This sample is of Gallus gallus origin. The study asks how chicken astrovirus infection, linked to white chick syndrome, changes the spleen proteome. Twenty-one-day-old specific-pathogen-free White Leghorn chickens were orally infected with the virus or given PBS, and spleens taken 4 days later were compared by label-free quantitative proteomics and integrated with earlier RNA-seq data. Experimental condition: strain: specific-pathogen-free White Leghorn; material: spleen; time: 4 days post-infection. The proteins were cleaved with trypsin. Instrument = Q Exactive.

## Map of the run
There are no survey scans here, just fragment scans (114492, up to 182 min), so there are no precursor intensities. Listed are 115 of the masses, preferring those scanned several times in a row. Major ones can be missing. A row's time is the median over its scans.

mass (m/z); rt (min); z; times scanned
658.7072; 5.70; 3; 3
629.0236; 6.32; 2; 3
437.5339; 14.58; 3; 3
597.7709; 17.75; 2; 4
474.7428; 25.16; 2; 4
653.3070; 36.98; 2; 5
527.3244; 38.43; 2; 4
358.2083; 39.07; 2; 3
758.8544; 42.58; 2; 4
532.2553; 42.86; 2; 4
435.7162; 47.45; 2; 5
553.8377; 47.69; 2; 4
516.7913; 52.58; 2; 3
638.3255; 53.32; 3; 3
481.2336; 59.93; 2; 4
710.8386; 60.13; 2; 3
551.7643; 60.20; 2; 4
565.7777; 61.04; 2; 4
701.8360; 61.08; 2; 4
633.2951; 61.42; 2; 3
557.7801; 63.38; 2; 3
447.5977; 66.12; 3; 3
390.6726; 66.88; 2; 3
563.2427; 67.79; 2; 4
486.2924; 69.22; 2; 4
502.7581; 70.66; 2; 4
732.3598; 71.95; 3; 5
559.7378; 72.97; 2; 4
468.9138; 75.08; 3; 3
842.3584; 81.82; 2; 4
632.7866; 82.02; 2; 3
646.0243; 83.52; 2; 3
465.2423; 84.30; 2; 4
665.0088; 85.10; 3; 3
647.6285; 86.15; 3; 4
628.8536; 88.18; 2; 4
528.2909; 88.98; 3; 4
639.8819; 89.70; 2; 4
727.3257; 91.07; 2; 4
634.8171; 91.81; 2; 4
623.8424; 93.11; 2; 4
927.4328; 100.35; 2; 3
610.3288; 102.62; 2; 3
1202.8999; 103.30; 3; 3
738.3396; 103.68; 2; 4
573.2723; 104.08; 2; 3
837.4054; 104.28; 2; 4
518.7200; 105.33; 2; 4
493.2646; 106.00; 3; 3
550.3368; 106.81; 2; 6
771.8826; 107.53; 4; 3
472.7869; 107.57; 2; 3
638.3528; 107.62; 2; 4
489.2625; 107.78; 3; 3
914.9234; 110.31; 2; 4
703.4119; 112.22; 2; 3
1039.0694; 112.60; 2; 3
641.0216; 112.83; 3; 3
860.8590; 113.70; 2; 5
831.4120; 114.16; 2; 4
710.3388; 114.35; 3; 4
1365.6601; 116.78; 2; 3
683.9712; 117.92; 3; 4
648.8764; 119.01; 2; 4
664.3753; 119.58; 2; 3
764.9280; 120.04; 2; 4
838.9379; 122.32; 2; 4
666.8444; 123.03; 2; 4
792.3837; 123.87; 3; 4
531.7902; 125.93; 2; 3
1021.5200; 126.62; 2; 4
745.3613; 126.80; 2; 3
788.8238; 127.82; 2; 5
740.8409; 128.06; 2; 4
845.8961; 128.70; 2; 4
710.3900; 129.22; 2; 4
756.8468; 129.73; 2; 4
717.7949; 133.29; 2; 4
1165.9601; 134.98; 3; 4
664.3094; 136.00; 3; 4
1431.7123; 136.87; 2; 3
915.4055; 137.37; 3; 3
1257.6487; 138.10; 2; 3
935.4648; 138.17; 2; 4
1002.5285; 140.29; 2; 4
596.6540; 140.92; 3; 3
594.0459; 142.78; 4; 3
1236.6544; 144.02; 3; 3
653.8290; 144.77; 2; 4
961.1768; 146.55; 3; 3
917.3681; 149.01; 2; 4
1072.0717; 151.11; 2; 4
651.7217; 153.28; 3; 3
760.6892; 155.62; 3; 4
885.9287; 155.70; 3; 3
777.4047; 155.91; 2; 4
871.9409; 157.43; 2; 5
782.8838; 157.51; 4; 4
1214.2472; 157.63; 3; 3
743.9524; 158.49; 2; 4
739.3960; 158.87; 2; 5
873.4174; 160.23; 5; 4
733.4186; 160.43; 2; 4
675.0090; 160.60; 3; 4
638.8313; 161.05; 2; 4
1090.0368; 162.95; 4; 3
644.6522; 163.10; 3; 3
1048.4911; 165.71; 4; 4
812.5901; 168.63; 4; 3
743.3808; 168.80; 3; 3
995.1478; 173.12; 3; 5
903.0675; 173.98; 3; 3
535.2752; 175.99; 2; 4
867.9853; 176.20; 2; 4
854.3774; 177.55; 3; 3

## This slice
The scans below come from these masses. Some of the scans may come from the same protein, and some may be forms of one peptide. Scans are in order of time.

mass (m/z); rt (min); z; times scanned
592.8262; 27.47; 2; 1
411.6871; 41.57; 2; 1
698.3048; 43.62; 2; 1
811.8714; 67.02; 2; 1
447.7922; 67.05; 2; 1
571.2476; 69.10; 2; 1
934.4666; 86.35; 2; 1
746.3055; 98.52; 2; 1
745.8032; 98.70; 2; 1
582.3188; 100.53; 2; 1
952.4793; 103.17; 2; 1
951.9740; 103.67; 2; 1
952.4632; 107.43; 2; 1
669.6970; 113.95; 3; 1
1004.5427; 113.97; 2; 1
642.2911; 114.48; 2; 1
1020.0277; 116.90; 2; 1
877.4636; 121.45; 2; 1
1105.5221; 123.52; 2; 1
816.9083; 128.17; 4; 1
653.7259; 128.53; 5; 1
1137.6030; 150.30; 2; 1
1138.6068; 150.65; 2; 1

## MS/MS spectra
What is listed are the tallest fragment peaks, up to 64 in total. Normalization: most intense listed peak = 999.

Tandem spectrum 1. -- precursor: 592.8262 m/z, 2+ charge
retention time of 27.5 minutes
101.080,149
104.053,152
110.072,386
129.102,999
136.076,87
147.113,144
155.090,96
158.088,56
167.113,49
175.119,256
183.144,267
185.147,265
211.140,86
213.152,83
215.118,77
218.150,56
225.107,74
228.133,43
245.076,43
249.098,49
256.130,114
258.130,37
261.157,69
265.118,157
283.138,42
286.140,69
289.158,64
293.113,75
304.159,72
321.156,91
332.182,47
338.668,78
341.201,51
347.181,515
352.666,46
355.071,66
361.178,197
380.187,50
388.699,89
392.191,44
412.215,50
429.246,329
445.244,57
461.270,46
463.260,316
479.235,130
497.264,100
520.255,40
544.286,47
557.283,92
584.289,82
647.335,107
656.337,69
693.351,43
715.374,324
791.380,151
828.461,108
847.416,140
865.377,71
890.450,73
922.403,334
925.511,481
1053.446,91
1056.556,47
Identified fragments: y1 +K at 147.113, y2 +N at 261.157, y4 +PA at 429.246, y7 +GTQ at 715.374, y8 +I at 828.461, y9 +P at 925.511, y9++ at 463.260, y10 +M at 1056.556, y1-H2O at 129.102, y4-NH3 at 412.215, internal-PAN at 283.138, immonium M at 104.053
Possible sequences:
1) KMPIGTQPANK [secure, 99%]
Source protein: CD74 molecule (CD74, A0A8V0YMJ9)

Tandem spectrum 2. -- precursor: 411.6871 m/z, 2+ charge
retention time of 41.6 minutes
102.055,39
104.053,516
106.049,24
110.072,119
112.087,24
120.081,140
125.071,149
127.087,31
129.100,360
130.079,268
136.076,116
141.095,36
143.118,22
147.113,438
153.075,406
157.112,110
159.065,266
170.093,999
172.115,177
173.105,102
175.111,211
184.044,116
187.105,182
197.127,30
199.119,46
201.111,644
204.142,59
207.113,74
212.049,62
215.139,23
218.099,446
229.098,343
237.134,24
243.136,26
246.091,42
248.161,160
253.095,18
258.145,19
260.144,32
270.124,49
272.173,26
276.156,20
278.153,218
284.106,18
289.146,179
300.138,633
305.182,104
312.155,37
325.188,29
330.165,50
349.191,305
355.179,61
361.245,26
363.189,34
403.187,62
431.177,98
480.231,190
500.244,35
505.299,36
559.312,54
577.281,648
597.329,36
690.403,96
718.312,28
Identified fragments: y1 +K at 147.113, y2 +M at 278.153, y3 +A at 349.191, y4 +M at 480.231, y5 +P at 577.281, y5++ at 289.146, b2 +NM at 246.091, y2-H2O at 260.144, internal-PMA at 300.138, internal-MPMA at 431.177, immonium M at 104.053
Possible sequences:
1) NMPMAMK [secure, 98%]
Source protein: CD74 molecule (CD74, A0A8V0YMJ9)

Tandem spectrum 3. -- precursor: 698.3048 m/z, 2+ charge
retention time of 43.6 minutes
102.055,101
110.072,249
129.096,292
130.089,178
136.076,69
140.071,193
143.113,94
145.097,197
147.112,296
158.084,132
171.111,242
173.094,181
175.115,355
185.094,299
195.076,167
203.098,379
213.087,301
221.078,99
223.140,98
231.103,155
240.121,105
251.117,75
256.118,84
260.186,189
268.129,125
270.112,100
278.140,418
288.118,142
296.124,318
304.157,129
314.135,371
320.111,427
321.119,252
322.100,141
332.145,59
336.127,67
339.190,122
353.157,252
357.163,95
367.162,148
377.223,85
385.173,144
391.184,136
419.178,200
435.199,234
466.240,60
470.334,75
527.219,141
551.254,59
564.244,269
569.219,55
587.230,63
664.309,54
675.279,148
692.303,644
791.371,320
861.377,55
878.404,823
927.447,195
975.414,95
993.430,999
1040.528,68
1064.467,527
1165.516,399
Identified fragments: y3 +MER at 435.199, y4 +E at 564.244, y5 +Q at 692.303, y6 +V at 791.371, y7 +S at 878.404, y8 +D at 993.430, y9 +A at 1064.467, y10 +T at 1165.516, b3 +ETT at 332.145, y5-NH3 at 675.279, y7-NH3 at 861.377, y8-H2O at 975.414, b2-H2O at 213.087, b3-H2O at 314.135, b4-H2O at 385.173, b6-H2O at 587.230, a1 at 102.055, internal-TA-CO at 145.097, internal-TA at 173.094, internal-TAD at 288.118
Possible sequences:
1) ETTADSVQEMER [secure, 99%]
Source protein: Guanine deaminase (GDA, A0A8V0YVA5)

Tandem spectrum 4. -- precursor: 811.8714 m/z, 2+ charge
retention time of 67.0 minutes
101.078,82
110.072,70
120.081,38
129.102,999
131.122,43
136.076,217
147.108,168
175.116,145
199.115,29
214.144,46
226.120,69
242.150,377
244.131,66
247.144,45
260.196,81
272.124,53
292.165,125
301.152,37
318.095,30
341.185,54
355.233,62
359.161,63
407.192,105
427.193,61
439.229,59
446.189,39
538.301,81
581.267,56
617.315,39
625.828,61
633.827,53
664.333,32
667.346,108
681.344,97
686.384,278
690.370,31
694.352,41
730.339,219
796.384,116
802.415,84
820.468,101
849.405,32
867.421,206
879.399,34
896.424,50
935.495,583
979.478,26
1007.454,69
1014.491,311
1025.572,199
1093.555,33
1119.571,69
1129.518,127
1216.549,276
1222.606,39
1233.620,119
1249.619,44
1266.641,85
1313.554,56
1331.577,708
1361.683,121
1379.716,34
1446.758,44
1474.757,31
Identified fragments: y1 +R at 175.116, y3 +YT at 439.229, y4 +V at 538.301, y5 +E at 667.346, y6 +E at 796.384, y7 +A at 867.421, y8 +F at 1014.491, y9 +D at 1129.518, y10 +S at 1216.549, y11 +D at 1331.577, y12++ +K at 730.339, b2 +YK at 292.165, b3 +D at 407.192, y7-H2O at 849.405, y11-H2O at 1313.554, internal-DSD at 318.095, internal-KDSD at 446.189, immonium F at 120.081, immonium Y at 136.076
Possible sequences:
1) YKDSDFAEEVYTR [secure, 99%]
Source protein: Guanine deaminase (GDA, A0A8V0YVA5)

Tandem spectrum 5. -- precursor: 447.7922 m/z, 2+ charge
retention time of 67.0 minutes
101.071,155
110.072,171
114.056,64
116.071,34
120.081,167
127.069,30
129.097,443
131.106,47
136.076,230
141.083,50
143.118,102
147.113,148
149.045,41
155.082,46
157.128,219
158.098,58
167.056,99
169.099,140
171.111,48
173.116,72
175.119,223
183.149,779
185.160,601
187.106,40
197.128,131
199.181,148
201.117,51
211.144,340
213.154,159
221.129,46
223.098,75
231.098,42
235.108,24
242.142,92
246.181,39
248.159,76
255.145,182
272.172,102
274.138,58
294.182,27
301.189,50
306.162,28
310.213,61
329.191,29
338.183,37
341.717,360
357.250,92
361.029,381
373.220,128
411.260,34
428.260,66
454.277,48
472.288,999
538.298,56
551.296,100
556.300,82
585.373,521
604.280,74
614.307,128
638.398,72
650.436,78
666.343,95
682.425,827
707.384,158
Identified fragments: y1 +R at 175.119, y2 +P at 272.172, y3 +T at 373.220, y4 +V at 472.288, y5 +I at 585.373, y6 +P at 682.425, y6++ at 341.717, b3 +VLP at 310.213, y2-NH3 at 255.145, y4-H2O at 454.277, internal-PIVT at 411.260
Possible sequences:
1) VLPIVTPR [probable, 95%]
Source protein: Guanine deaminase (GDA, A0A8V0YVA5)

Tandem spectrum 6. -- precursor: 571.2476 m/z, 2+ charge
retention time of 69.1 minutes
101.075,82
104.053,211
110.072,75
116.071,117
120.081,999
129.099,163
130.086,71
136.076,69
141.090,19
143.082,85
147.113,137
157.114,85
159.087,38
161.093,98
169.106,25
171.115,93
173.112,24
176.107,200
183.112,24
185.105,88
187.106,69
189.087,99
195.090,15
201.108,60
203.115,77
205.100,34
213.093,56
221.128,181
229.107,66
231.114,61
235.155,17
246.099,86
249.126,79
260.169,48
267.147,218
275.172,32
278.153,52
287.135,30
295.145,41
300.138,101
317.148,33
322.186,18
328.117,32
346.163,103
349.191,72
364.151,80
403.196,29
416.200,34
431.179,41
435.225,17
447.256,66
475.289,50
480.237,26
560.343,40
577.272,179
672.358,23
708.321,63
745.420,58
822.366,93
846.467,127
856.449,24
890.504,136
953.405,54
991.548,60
Compared with scan 2, this peptide measures about 319.12 Da heavier. Shared peaks include scan 2's y1, y2 and y3.
Identified fragments: y1 +K at 147.113, y2 +M at 278.153, y3 +A at 349.191, y6 +MPM at 708.321, y7 +N at 822.366, y8 +M at 953.405, b2 +ST at 189.087, y1-NH3 at 130.086, a2 at 161.093, immonium M at 104.053
Possible sequences:
1) STMNMPMAMK [probable, 95%]
Source protein: CD74 molecule (CD74, A0A8V0YMJ9)

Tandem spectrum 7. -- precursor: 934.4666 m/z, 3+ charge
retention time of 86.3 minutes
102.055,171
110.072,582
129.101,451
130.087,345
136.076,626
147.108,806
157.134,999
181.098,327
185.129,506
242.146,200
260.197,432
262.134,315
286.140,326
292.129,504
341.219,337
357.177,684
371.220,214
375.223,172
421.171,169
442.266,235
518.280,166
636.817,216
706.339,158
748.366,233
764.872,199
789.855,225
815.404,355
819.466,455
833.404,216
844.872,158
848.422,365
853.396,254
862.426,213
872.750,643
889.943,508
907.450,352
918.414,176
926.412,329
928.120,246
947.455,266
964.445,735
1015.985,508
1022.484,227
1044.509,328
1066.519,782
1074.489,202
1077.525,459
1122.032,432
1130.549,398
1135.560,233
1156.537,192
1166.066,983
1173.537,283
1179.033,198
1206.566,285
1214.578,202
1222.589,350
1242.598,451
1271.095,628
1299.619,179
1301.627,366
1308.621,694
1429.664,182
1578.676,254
Identified fragments: y2 +LK at 260.197, y4 +EE at 518.280, y6 +TE at 748.366, y8 +SE at 964.445, y9 +I at 1077.525, y10 +H at 1214.578, y11 +S at 1301.627, y12 +Q at 1429.664, y13++ +V at 764.872, y14++ +H at 833.404, y15++ +L at 889.943, y16++ +D at 947.455, y17++ +H at 1015.985, y18++ +T at 1066.519, y19++ +Q at 1130.549, y20++ +A at 1166.066, y21++ +L at 1222.589, y23++ +GD at 1308.621, y23+++ at 872.750, b2 +AL at 185.129, b3 +G at 242.146, b4 +D at 357.177, b9 at 907.450, b10 +D at 1022.484, b11 +L at 1135.560, b12++ +H at 636.817, b16++ at 862.426, b22++ at 1206.566, b23++ +E at 1271.095, y1-H2O at 129.101, y1-NH3 at 130.087, y3-H2O at 371.220, y12-H2O++ at 706.339, y19-NH3++ at 1122.032, y23-H2O++ at 1299.619, a2 at 157.134, p-H2O+++ at 928.120, internal-LGD at 286.140, immonium E at 102.055, immonium H at 110.072
Possible sequences:
1) ALGDLAQTHDLHVQSHISETEEELK isolated at M+1 [secure, 99%]
Source protein: Guanine deaminase (GDA, A0A8V0YVA5)

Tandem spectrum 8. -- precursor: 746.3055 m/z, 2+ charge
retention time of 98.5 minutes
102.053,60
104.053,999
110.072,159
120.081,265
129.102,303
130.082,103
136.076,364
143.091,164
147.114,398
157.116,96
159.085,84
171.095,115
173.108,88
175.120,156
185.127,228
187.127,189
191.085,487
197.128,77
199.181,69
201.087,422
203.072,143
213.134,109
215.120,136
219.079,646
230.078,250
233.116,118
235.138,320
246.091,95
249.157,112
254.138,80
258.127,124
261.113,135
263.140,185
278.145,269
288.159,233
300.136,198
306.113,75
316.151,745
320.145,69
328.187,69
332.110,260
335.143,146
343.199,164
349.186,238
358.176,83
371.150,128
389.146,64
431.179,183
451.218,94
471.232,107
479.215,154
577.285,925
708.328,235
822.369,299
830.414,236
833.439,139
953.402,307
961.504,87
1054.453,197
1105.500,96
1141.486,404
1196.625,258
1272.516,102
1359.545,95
Identified fragments: y1 +K at 147.114, y3 +AM at 349.186, y5 +PM at 577.285, y6 +M at 708.328, y7 +N at 822.369, y8 +M at 953.402, y9 +T at 1054.453, y10 +S at 1141.486, y11 +M at 1272.516, y12 +S at 1359.545, b2 +MS at 219.079, y1-H2O at 129.102, b3-H2O at 332.110, a2 at 191.085, internal-MN at 246.091, internal-PMA at 300.136, internal-SMS at 306.113, internal-MPMA at 431.179, immonium M at 104.053
Possible sequences:
1) MSMSTMNMPMAMK isolated at M+1 [secure, 99%]
Source protein: CD74 molecule (CD74, A0A8V0YMJ9)

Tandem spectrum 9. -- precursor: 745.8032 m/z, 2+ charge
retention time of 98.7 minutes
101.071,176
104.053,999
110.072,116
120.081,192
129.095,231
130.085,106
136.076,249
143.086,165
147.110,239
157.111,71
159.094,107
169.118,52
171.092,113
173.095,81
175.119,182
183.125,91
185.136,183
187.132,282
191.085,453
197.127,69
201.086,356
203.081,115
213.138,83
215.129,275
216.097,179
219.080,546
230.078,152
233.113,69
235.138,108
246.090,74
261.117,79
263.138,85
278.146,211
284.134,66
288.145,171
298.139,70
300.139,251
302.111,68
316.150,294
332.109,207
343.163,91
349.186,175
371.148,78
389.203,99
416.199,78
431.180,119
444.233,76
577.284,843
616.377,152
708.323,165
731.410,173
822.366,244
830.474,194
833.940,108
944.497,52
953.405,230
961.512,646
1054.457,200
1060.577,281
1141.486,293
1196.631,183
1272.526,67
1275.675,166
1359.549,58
Against scan 6, the neutral mass is about 349.11 Da heavier. Recurring here: scan 6's y1, y3, y6, y7 and y8.
Identified fragments: y1 +K at 147.110, y3 +AM at 349.186, y5 +PM at 577.284, y6 +M at 708.323, y7 +N at 822.366, y8 +M at 953.405, y9 +T at 1054.457, y10 +S at 1141.486, y11 +M at 1272.526, y12 +S at 1359.549, b2 +MS at 219.080, y1-NH3 at 130.085, b3-H2O at 332.109, a2 at 191.085, internal-PMA at 300.139, internal-MPMA at 431.180, immonium M at 104.053
Possible sequences:
1) MSMSTMNMPMAMK [secure, 99%]
Source protein: CD74 molecule (CD74, A0A8V0YMJ9)

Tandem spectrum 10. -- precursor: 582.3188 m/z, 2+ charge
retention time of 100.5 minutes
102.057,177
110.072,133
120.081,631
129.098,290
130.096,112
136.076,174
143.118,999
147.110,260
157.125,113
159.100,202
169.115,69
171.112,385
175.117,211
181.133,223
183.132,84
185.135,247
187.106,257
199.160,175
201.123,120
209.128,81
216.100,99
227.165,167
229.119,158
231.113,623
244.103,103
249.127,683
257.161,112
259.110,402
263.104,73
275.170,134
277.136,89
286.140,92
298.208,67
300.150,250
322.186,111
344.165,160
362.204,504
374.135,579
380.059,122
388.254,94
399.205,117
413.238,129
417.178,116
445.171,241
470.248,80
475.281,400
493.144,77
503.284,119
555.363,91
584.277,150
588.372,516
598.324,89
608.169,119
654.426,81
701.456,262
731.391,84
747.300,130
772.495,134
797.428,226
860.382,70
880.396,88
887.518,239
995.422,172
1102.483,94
Identified fragments: y1 +K at 147.110, y3 +NT at 362.204, y4 +I at 475.281, y5 +L at 588.372, y6 +L at 701.456, y7 +A at 772.495, y8 +D at 887.518, b2-H2O at 259.110, b3-H2O at 374.135, b4-H2O at 445.171, a1 at 102.057, a2 at 249.127, internal-DALL at 413.238, immonium F at 120.081
Possible sequences:
1) EFDALLINTK [secure, 99%]
Source protein: Guanine deaminase (GDA, A0A8V0YVA5)

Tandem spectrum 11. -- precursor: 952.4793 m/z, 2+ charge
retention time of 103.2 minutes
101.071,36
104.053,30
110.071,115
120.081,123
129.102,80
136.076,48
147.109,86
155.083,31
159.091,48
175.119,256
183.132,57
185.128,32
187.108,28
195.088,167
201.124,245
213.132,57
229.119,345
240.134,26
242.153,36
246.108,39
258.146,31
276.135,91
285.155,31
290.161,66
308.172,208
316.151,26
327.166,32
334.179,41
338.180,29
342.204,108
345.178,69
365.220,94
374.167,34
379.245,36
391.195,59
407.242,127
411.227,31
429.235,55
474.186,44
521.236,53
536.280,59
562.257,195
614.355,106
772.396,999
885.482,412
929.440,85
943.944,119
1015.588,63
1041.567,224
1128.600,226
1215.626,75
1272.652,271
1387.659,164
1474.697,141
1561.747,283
Identified fragments: y1 +R at 175.119, y3 +SE at 391.195, y5 +GN at 562.257, y7 +PI at 772.396, y8 +L at 885.482, y10 +GV at 1041.567, y11 +S at 1128.600, y12 +S at 1215.626, y13 +G at 1272.652, y15 +SD at 1474.697, y16 +S at 1561.747, b2 +DL at 229.119, b3 +I at 342.204, b4 +S at 429.235, y3-NH3 at 374.167, b4-H2O at 411.227, a2 at 201.124, internal-IGN at 285.155
Possible sequences:
1) DLISSDGSSGVLPIGNSER isolated at M+1 [secure, 99%]
Source protein: CD74 molecule (CD74, A0A8V0YMJ9)

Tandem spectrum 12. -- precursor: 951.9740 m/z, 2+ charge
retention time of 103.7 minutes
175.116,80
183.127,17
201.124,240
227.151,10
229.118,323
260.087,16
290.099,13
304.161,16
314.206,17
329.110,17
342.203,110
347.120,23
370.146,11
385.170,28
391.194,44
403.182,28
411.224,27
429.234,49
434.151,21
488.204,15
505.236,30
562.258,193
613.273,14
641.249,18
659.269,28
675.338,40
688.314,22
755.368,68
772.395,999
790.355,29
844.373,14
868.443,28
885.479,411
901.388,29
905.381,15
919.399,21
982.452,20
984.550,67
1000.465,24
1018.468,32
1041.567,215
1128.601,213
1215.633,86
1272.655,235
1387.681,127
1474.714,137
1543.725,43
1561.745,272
Identified fragments: y2 +ER at 304.161, y3 +S at 391.194, y4 +N at 505.236, y5 +G at 562.258, y6 +I at 675.338, y7 +P at 772.395, y8 +L at 885.479, y9 +V at 984.550, y10 +G at 1041.567, y11 +S at 1128.601, y12 +S at 1215.633, y13 +G at 1272.655, y14 +D at 1387.681, y15 +S at 1474.714, y16 +S at 1561.745, b2 +DL at 229.118, b3 +I at 342.203, b4 +S at 429.234, b7 +SDG at 688.314, b10 +SSG at 919.399, b11 +V at 1018.468, y7-NH3 at 755.368, y16-H2O at 1543.725, b4-H2O at 411.224, b9-H2O at 844.373, b10-H2O at 901.388, b11-H2O at 1000.465, a2 at 201.124, a3 at 314.206, internal-SDG at 260.087, internal-SSD at 290.099, internal-SSDG at 347.120, internal-ISSD at 403.182
Possible sequences:
1) DLISSDGSSGVLPIGNSER [secure, 99%]
Source protein: CD74 molecule (CD74, A0A8V0YMJ9)

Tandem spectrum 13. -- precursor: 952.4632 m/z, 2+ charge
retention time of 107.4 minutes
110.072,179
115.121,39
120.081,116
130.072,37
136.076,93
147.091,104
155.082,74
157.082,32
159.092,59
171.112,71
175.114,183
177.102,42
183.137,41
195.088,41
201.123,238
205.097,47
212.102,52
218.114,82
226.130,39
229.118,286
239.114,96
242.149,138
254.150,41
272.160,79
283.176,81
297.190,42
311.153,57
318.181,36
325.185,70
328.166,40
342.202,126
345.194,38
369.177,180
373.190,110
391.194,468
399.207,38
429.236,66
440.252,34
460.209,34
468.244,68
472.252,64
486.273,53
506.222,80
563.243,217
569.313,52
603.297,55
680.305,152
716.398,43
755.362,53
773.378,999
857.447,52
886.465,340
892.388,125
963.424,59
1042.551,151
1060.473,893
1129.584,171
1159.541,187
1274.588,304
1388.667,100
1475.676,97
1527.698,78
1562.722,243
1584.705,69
Compared with scan 12, this peptide measures about 0.98 Da heavier. Shared peaks include that scan's b2, b3, b4 and y3. Moved by the same mass: scan 12's y4 to 506.222, y5 to 563.243, y7 to 773.378, y8 to 886.465, y10 to 1042.551.
Identified fragments: y3 +SER at 391.194, y4 +N(deam) at 506.222, y5 +G at 563.243, y7 +PI at 773.378, y8 +L at 886.465, y10 +GV at 1042.551, y11 +S at 1129.584, y14 +DGS at 1388.667, y15 +S at 1475.676, y16 +S at 1562.722, b2 +DL at 229.118, b3 +I at 342.202, b4 +S at 429.236, y3-H2O at 373.190, y7-H2O at 755.362, a2 at 201.123, internal-IG at 171.112
Possible sequences:
1) DLISSDGSSGVLPIGN(deam)SER [secure, 99%]
Source protein: CD74 molecule (CD74, A0A8V0YMJ9)

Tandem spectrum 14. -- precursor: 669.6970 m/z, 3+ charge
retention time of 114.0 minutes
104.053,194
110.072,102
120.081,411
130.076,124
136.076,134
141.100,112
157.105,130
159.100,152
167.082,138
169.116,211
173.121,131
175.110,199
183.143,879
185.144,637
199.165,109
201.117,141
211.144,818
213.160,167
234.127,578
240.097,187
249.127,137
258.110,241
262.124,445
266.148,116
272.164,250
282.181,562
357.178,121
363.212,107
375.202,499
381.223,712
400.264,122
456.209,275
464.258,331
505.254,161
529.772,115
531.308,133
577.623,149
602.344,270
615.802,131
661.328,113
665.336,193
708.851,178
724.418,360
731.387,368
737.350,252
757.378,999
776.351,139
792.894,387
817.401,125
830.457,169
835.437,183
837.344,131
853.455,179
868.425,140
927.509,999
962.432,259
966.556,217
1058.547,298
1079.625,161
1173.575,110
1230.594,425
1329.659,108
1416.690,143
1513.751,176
Identified fragments: y3 +KPR at 400.264, y4 +M at 531.308, y5 +A at 602.344, y6 +E at 731.387, y7 +V at 830.457, y8 +P at 927.509, y8++ at 464.258, y9 +M at 1058.547, y9++ at 529.772, y10 +D at 1173.575, y11 +G at 1230.594, y11++ at 615.802, y12 +V at 1329.659, y12++ at 665.336, y13 +S at 1416.690, y13++ at 708.851, y14 +P at 1513.751, y14++ at 757.378, y15++ +A at 792.894, b2 +VL at 213.160, internal-PLA at 282.181, internal-PSVGD at 456.209, immonium M at 104.053
Possible sequences:
1) VLPLAPSVGDMPVEAMKPR [secure, 99%]
Source protein: a variant or close relative of CD74 molecule (CD74, A0A8V0YMJ9)

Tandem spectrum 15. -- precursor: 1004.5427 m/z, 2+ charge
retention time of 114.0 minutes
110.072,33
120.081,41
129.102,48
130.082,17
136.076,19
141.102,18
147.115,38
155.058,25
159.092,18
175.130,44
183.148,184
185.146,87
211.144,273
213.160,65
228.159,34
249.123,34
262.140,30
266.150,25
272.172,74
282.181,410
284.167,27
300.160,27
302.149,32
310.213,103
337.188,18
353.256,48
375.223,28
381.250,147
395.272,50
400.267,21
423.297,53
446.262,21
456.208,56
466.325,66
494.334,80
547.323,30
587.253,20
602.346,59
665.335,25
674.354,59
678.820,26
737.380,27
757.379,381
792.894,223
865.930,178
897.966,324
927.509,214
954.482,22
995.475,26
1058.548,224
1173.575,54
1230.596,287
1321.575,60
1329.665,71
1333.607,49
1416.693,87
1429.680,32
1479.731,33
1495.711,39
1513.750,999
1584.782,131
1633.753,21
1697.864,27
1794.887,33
Identified fragments: y2 +PR at 272.172, y3 +K at 400.267, y5 +AM at 602.346, y8 +PVE at 927.509, y9 +M at 1058.548, y10 +D at 1173.575, y11 +G at 1230.596, y12 +V at 1329.665, y12++ at 665.335, y13 +S at 1416.693, y14 +P at 1513.750, y14++ at 757.379, y15 +A at 1584.782, y15++ at 792.894, y16 +L at 1697.864, y17++ +P at 897.966, b2 +VL at 213.160, b3 +P at 310.213, b4 +L at 423.297, b5 +A at 494.334, internal-LP-CO at 183.148, internal-LP at 211.144, internal-PLA at 282.181, internal-PSVGD at 456.208, internal-PSVGDM at 587.253
Possible sequences:
1) VLPLAPSVGDMPVEAMKPR isolated at M+1 [secure, 99%]
Source protein: a variant or close relative of CD74 molecule (CD74, A0A8V0YMJ9)

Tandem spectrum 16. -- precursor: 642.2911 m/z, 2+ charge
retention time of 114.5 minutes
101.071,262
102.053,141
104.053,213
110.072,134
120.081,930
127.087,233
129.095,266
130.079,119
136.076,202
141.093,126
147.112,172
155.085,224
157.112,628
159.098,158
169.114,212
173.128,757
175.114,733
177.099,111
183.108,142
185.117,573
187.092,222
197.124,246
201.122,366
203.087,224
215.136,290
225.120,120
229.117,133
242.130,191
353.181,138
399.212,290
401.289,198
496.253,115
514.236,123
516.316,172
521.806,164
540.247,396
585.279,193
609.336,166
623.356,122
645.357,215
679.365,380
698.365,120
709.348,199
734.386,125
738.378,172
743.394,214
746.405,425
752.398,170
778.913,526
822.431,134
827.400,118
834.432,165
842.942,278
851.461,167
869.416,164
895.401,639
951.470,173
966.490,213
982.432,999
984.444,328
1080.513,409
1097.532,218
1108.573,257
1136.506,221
Identified fragments: y3 +LLR at 401.289, y4 +D at 516.316, y5 +E at 645.357, y6 +T at 746.405, y7 +C(mmts) at 895.401, y8 +S at 982.432, y9++ +P at 540.247, y10 +G at 1136.506, immonium F at 120.081
Possible sequences:
1) FGPSC(mmts)TEDLLR [secure, 99%]
Source protein: Guanine deaminase (GDA, A0A8V0YVA5)

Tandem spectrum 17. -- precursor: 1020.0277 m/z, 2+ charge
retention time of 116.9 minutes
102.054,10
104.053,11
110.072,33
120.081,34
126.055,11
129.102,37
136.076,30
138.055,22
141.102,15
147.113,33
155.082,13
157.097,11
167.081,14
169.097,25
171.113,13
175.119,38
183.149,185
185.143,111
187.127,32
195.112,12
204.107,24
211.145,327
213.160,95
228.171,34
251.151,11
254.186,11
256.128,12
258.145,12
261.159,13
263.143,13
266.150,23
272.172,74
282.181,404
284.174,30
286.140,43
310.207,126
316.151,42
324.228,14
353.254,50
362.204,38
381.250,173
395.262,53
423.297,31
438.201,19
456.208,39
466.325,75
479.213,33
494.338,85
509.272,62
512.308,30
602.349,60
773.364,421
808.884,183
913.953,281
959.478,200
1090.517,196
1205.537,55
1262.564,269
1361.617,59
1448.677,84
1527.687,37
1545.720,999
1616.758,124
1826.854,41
Identified fragments: y1 +R at 175.119, y2 +P at 272.172, y5 +AMK at 602.349, y8 +PME at 959.478, y9 +M at 1090.517, y10 +D at 1205.537, y11 +G at 1262.564, y12 +V at 1361.617, y13 +S at 1448.677, y14 +P at 1545.720, y14++ at 773.364, y15 +A at 1616.758, y15++ at 808.884, y17++ +PL at 913.953, b2 +VL at 213.160, b3 +P at 310.207, b4 +L at 423.297, b5 +A at 494.338, internal-VG-CO at 129.102, internal-AP-CO at 141.102, internal-VG at 157.097, internal-AP at 169.097, internal-LP-CO at 183.149, internal-LP at 211.145, internal-APS at 256.128, internal-PLA at 282.181, internal-LPL at 324.228, internal-LPLA at 395.262, internal-PSVGD at 456.208, immonium E at 102.054, immonium M at 104.053
Possible sequences:
1) VLPLAPSVGDMPMEAMKPR [secure, 99%]
Source protein: CD74 molecule (CD74, A0A8V0YMJ9)

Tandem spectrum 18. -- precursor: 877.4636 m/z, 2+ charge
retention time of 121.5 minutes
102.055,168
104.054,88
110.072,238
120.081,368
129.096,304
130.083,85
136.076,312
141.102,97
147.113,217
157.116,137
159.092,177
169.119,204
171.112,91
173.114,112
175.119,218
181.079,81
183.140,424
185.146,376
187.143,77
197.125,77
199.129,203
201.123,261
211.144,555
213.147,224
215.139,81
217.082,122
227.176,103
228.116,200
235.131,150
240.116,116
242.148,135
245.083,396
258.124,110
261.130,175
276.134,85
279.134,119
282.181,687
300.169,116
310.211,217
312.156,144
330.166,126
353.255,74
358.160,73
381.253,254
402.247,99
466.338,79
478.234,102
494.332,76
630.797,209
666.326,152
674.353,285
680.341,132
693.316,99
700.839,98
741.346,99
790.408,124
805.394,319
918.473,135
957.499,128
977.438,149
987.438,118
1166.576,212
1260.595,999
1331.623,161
Compared with scan 14, the neutral mass is about 253.16 Da lighter. Shifted by that mass: that scan's y3 to 147.113 (y1 here), y6 to 478.234 (y4 here), y8 to 674.353 (y6 here), y9 to 805.394 (y7 here), y11 to 977.438 (y9 here).
Identified fragments: y1 +K at 147.113, y4 +EAM at 478.234, y6 +PV at 674.353, y7 +M at 805.394, y9 +GD at 977.438, y12 +PSV at 1260.595, y12++ at 630.797, y13 +A at 1331.623, y13++ at 666.326, b3 +VLP at 310.211, b5 +LA at 494.332, y2-NH3 at 261.130, a5 at 466.338, internal-PLA at 282.181, immonium E at 102.055, immonium M at 104.054
Possible sequences:
1) VLPLAPSVGDMPVEAMK [secure, 99%]
Source protein: a variant or close relative of CD74 molecule (CD74, A0A8V0YMJ9)

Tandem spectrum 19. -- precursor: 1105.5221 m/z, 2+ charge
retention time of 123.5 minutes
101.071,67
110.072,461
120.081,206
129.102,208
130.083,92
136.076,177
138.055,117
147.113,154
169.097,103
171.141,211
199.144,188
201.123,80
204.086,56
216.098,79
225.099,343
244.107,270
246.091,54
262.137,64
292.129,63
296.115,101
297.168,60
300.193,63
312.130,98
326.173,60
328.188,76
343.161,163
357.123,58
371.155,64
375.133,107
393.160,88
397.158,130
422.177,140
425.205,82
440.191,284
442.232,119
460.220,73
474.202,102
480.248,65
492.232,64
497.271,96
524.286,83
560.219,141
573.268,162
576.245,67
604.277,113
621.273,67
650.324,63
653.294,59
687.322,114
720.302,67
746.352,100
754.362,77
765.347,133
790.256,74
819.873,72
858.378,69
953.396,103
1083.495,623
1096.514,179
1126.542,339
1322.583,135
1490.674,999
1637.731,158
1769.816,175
Identified fragments: y1 +K at 147.113, y2 +D at 262.137, y3 +Y at 425.205, y6 +TDL at 754.362, y10 at 1322.583, y12 +PA at 1490.674, y13 +F at 1637.731, b2 +VV at 199.144, b3 +E at 328.188, b4 +N at 442.232, b5 +M at 573.268, y1-H2O at 129.102, y10-NH3++ at 653.294, a3 at 300.193, p-H2O++ at 1096.514, internal-VEN at 343.161, internal-ENM-H2O at 357.123, internal-ENM at 375.133, internal-NMF at 393.160, internal-PAYQ at 460.220, internal-VENM at 474.202, immonium Q at 101.071, immonium F at 120.081, immonium Y at 136.076
Possible sequences:
1) VVENMFPAYQNYTDLYDK [probable, 90%]
Source protein: Guanine deaminase (GDA, A0A8V0YVA5)

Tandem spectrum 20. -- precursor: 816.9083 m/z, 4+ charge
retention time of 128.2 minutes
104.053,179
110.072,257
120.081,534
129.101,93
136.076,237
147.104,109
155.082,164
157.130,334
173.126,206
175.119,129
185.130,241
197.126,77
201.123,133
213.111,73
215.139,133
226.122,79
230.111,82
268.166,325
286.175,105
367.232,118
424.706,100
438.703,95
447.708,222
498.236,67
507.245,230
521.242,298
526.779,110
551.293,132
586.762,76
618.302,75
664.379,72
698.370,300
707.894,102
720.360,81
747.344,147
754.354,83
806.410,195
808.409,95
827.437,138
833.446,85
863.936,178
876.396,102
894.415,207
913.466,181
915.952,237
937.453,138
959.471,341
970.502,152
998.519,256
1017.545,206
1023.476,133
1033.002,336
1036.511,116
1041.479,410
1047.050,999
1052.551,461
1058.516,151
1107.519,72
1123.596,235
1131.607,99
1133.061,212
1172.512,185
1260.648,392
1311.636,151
Identified fragments: y1 +R at 175.119, y5 at 551.293, y6 +L at 664.379, y7 +Y at 827.437, y9 +PQ at 1052.551, y9++ at 526.779, y10 +A at 1123.596, y11 +H at 1260.648, y15++ at 863.936, y16++ +V at 913.466, y18++ +GL at 998.519, y19++ +P at 1047.050, y19+++ at 698.370, b5 at 618.302, b6 +E at 747.344, b7 +F at 894.415, b7++ at 447.708, b8 +F at 1041.479, b8++ at 521.242, b9 +M at 1172.512, b9++ at 586.762, b7-H2O at 876.396, b7-H2O++ at 438.703, b8-H2O at 1023.476, a2 at 215.139, internal-PG at 155.082, internal-AGT at 230.111, internal-PGL at 268.166, internal-PGLV at 367.232, immonium M at 104.053, immonium H at 110.072, immonium F at 120.081, immonium Y at 136.076
Possible sequences:
1) ELTHHEFFMPGLVDTHIHAPQYLFAGTR [secure, 99%]
Source protein: Guanine deaminase (GDA, A0A8V0YVA5)

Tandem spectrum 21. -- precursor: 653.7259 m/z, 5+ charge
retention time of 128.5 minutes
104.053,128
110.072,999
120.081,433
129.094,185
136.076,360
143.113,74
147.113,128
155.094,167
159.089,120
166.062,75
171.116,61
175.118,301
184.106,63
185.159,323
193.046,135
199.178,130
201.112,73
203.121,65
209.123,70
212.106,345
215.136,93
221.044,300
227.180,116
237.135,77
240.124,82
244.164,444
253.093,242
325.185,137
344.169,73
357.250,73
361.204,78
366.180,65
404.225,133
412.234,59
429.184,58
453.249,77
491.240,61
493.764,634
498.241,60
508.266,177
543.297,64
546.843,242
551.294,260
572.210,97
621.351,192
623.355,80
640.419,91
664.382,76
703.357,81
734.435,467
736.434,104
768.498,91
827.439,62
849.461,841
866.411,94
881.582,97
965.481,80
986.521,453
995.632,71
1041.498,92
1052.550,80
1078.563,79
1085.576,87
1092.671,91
The same neutral mass as scan 20, at another charge and at about the same time. Shared peaks include that scan's y1, y5, y6, y7 and y9.
Identified fragments: y1 +R at 175.118, y4 +AGT at 404.225, y5 +F at 551.294, y6 +L at 664.382, y7 +Y at 827.439, y9 +PQ at 1052.550, a2 at 215.136, immonium M at 104.053, immonium H at 110.072, immonium F at 120.081, immonium Y at 136.076
Possible sequences:
1) ELTHHEFFMPGLVDTHIHAPQYLFAGTR [probable, 90%]
Source protein: Guanine deaminase (GDA, A0A8V0YVA5)

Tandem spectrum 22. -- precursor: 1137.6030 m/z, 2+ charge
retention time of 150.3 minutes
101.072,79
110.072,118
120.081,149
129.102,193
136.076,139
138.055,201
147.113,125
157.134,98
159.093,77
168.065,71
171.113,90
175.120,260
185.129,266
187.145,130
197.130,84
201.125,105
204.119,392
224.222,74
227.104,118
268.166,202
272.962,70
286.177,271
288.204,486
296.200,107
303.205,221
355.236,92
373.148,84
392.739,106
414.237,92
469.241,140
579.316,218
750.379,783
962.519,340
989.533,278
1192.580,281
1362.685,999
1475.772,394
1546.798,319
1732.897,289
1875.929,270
Identified fragments: y1 +K at 147.113, y3 +VG at 303.205, y5 +FE at 579.316, y7 +GN at 750.379, y9 +VI at 962.519, y11 +DD at 1192.580, y13 +GL at 1362.685, y14 +L at 1475.772, y15 +A at 1546.798, y19 at 1875.929, b2 +LA at 185.129, b3 +T at 286.177, y1-H2O at 129.102, y4-H2O at 414.237, b3-H2O at 268.166, a2 at 157.134, internal-LG at 171.113, internal-ALGL at 355.236, immonium Q at 101.072, immonium F at 120.081
Possible sequences:
1) LATLGGSQALGLDDVIGNFEVGK [secure, 99%]
Source protein: Guanine deaminase (GDA, A0A8V0YVA5)

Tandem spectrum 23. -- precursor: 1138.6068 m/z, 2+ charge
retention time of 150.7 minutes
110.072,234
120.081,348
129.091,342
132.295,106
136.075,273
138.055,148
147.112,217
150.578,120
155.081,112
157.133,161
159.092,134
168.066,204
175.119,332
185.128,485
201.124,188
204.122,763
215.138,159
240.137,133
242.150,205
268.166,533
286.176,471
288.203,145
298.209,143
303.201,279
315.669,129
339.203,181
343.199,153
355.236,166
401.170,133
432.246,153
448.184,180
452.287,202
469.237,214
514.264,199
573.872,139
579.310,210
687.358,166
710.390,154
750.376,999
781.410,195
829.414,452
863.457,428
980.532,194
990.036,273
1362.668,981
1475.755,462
Identified fragments: y1 +K at 147.112, y3 +VG at 303.201, y4 +E at 432.246, y5 +F at 579.310, y7 +GN at 750.376, y8 +I at 863.457, y14 at 1475.755, b2 +LA at 185.128, b3 +T at 286.176, y16-NH3++ at 829.414, b3-H2O at 268.166, b8-H2O at 710.390, b9-H2O at 781.410, a2 at 157.133, internal-TL at 215.138, internal-ALG at 242.150, internal-ATLG at 343.199, internal-GNFE at 448.184, immonium F at 120.081
Possible sequences:
1) LATLGGSQALGLDDVIGNFEVGK isolated at M+2 [probable, 90%]
Source protein: Guanine deaminase (GDA, A0A8V0YVA5)

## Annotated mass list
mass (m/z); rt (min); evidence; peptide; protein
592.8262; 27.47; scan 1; KMPIGTQPANK; CD74
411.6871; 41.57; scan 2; NMPMAMK; CD74
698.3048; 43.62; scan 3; ETTADSVQEMER; GDA
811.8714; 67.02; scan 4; YKDSDFAEEVYTR; GDA
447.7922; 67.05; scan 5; VLPIVTPR; GDA
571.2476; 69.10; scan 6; STMNMPMAMK; CD74
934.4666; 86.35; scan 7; ALGDLAQTHDLHVQSHISETEEELK isolated at M+1; GDA
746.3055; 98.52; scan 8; MSMSTMNMPMAMK isolated at M+1; CD74
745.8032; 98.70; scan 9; MSMSTMNMPMAMK; CD74
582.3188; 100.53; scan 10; EFDALLINTK; GDA
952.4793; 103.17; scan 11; DLISSDGSSGVLPIGNSER isolated at M+1; CD74
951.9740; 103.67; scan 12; DLISSDGSSGVLPIGNSER; CD74
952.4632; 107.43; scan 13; DLISSDGSSGVLPIGN(deam)SER; CD74
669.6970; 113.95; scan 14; VLPLAPSVGDMPVEAMKPR; a variant or close relative of CD74
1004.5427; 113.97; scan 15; VLPLAPSVGDMPVEAMKPR isolated at M+1; a variant or close relative of CD74
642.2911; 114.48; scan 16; FGPSC(mmts)TEDLLR; GDA
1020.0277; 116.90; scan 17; VLPLAPSVGDMPMEAMKPR; CD74
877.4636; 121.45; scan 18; VLPLAPSVGDMPVEAMK; a variant or close relative of CD74
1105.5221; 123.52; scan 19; VVENMFPAYQNYTDLYDK; GDA
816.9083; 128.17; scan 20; ELTHHEFFMPGLVDTHIHAPQYLFAGTR; GDA
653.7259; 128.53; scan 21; ELTHHEFFMPGLVDTHIHAPQYLFAGTR; GDA
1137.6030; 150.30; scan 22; LATLGGSQALGLDDVIGNFEVGK; GDA
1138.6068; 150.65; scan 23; LATLGGSQALGLDDVIGNFEVGK isolated at M+2; GDA

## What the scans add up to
- Scans 1, 2, 6, 8, 9, 11, 12, 13, 14, 15, 17 and 18: 8 peptides of CD74 molecule (CD74, A0A8V0YMJ9) or of its close relatives.
- Scans 3, 4, 5, 7, 10, 16, 19, 20, 21, 22 and 23: 9 peptides of Guanine deaminase (GDA, A0A8V0YVA5). These scans cover residues 93-120, 140-152, 208-219, 232-293 and 397-429 of its 508 residues.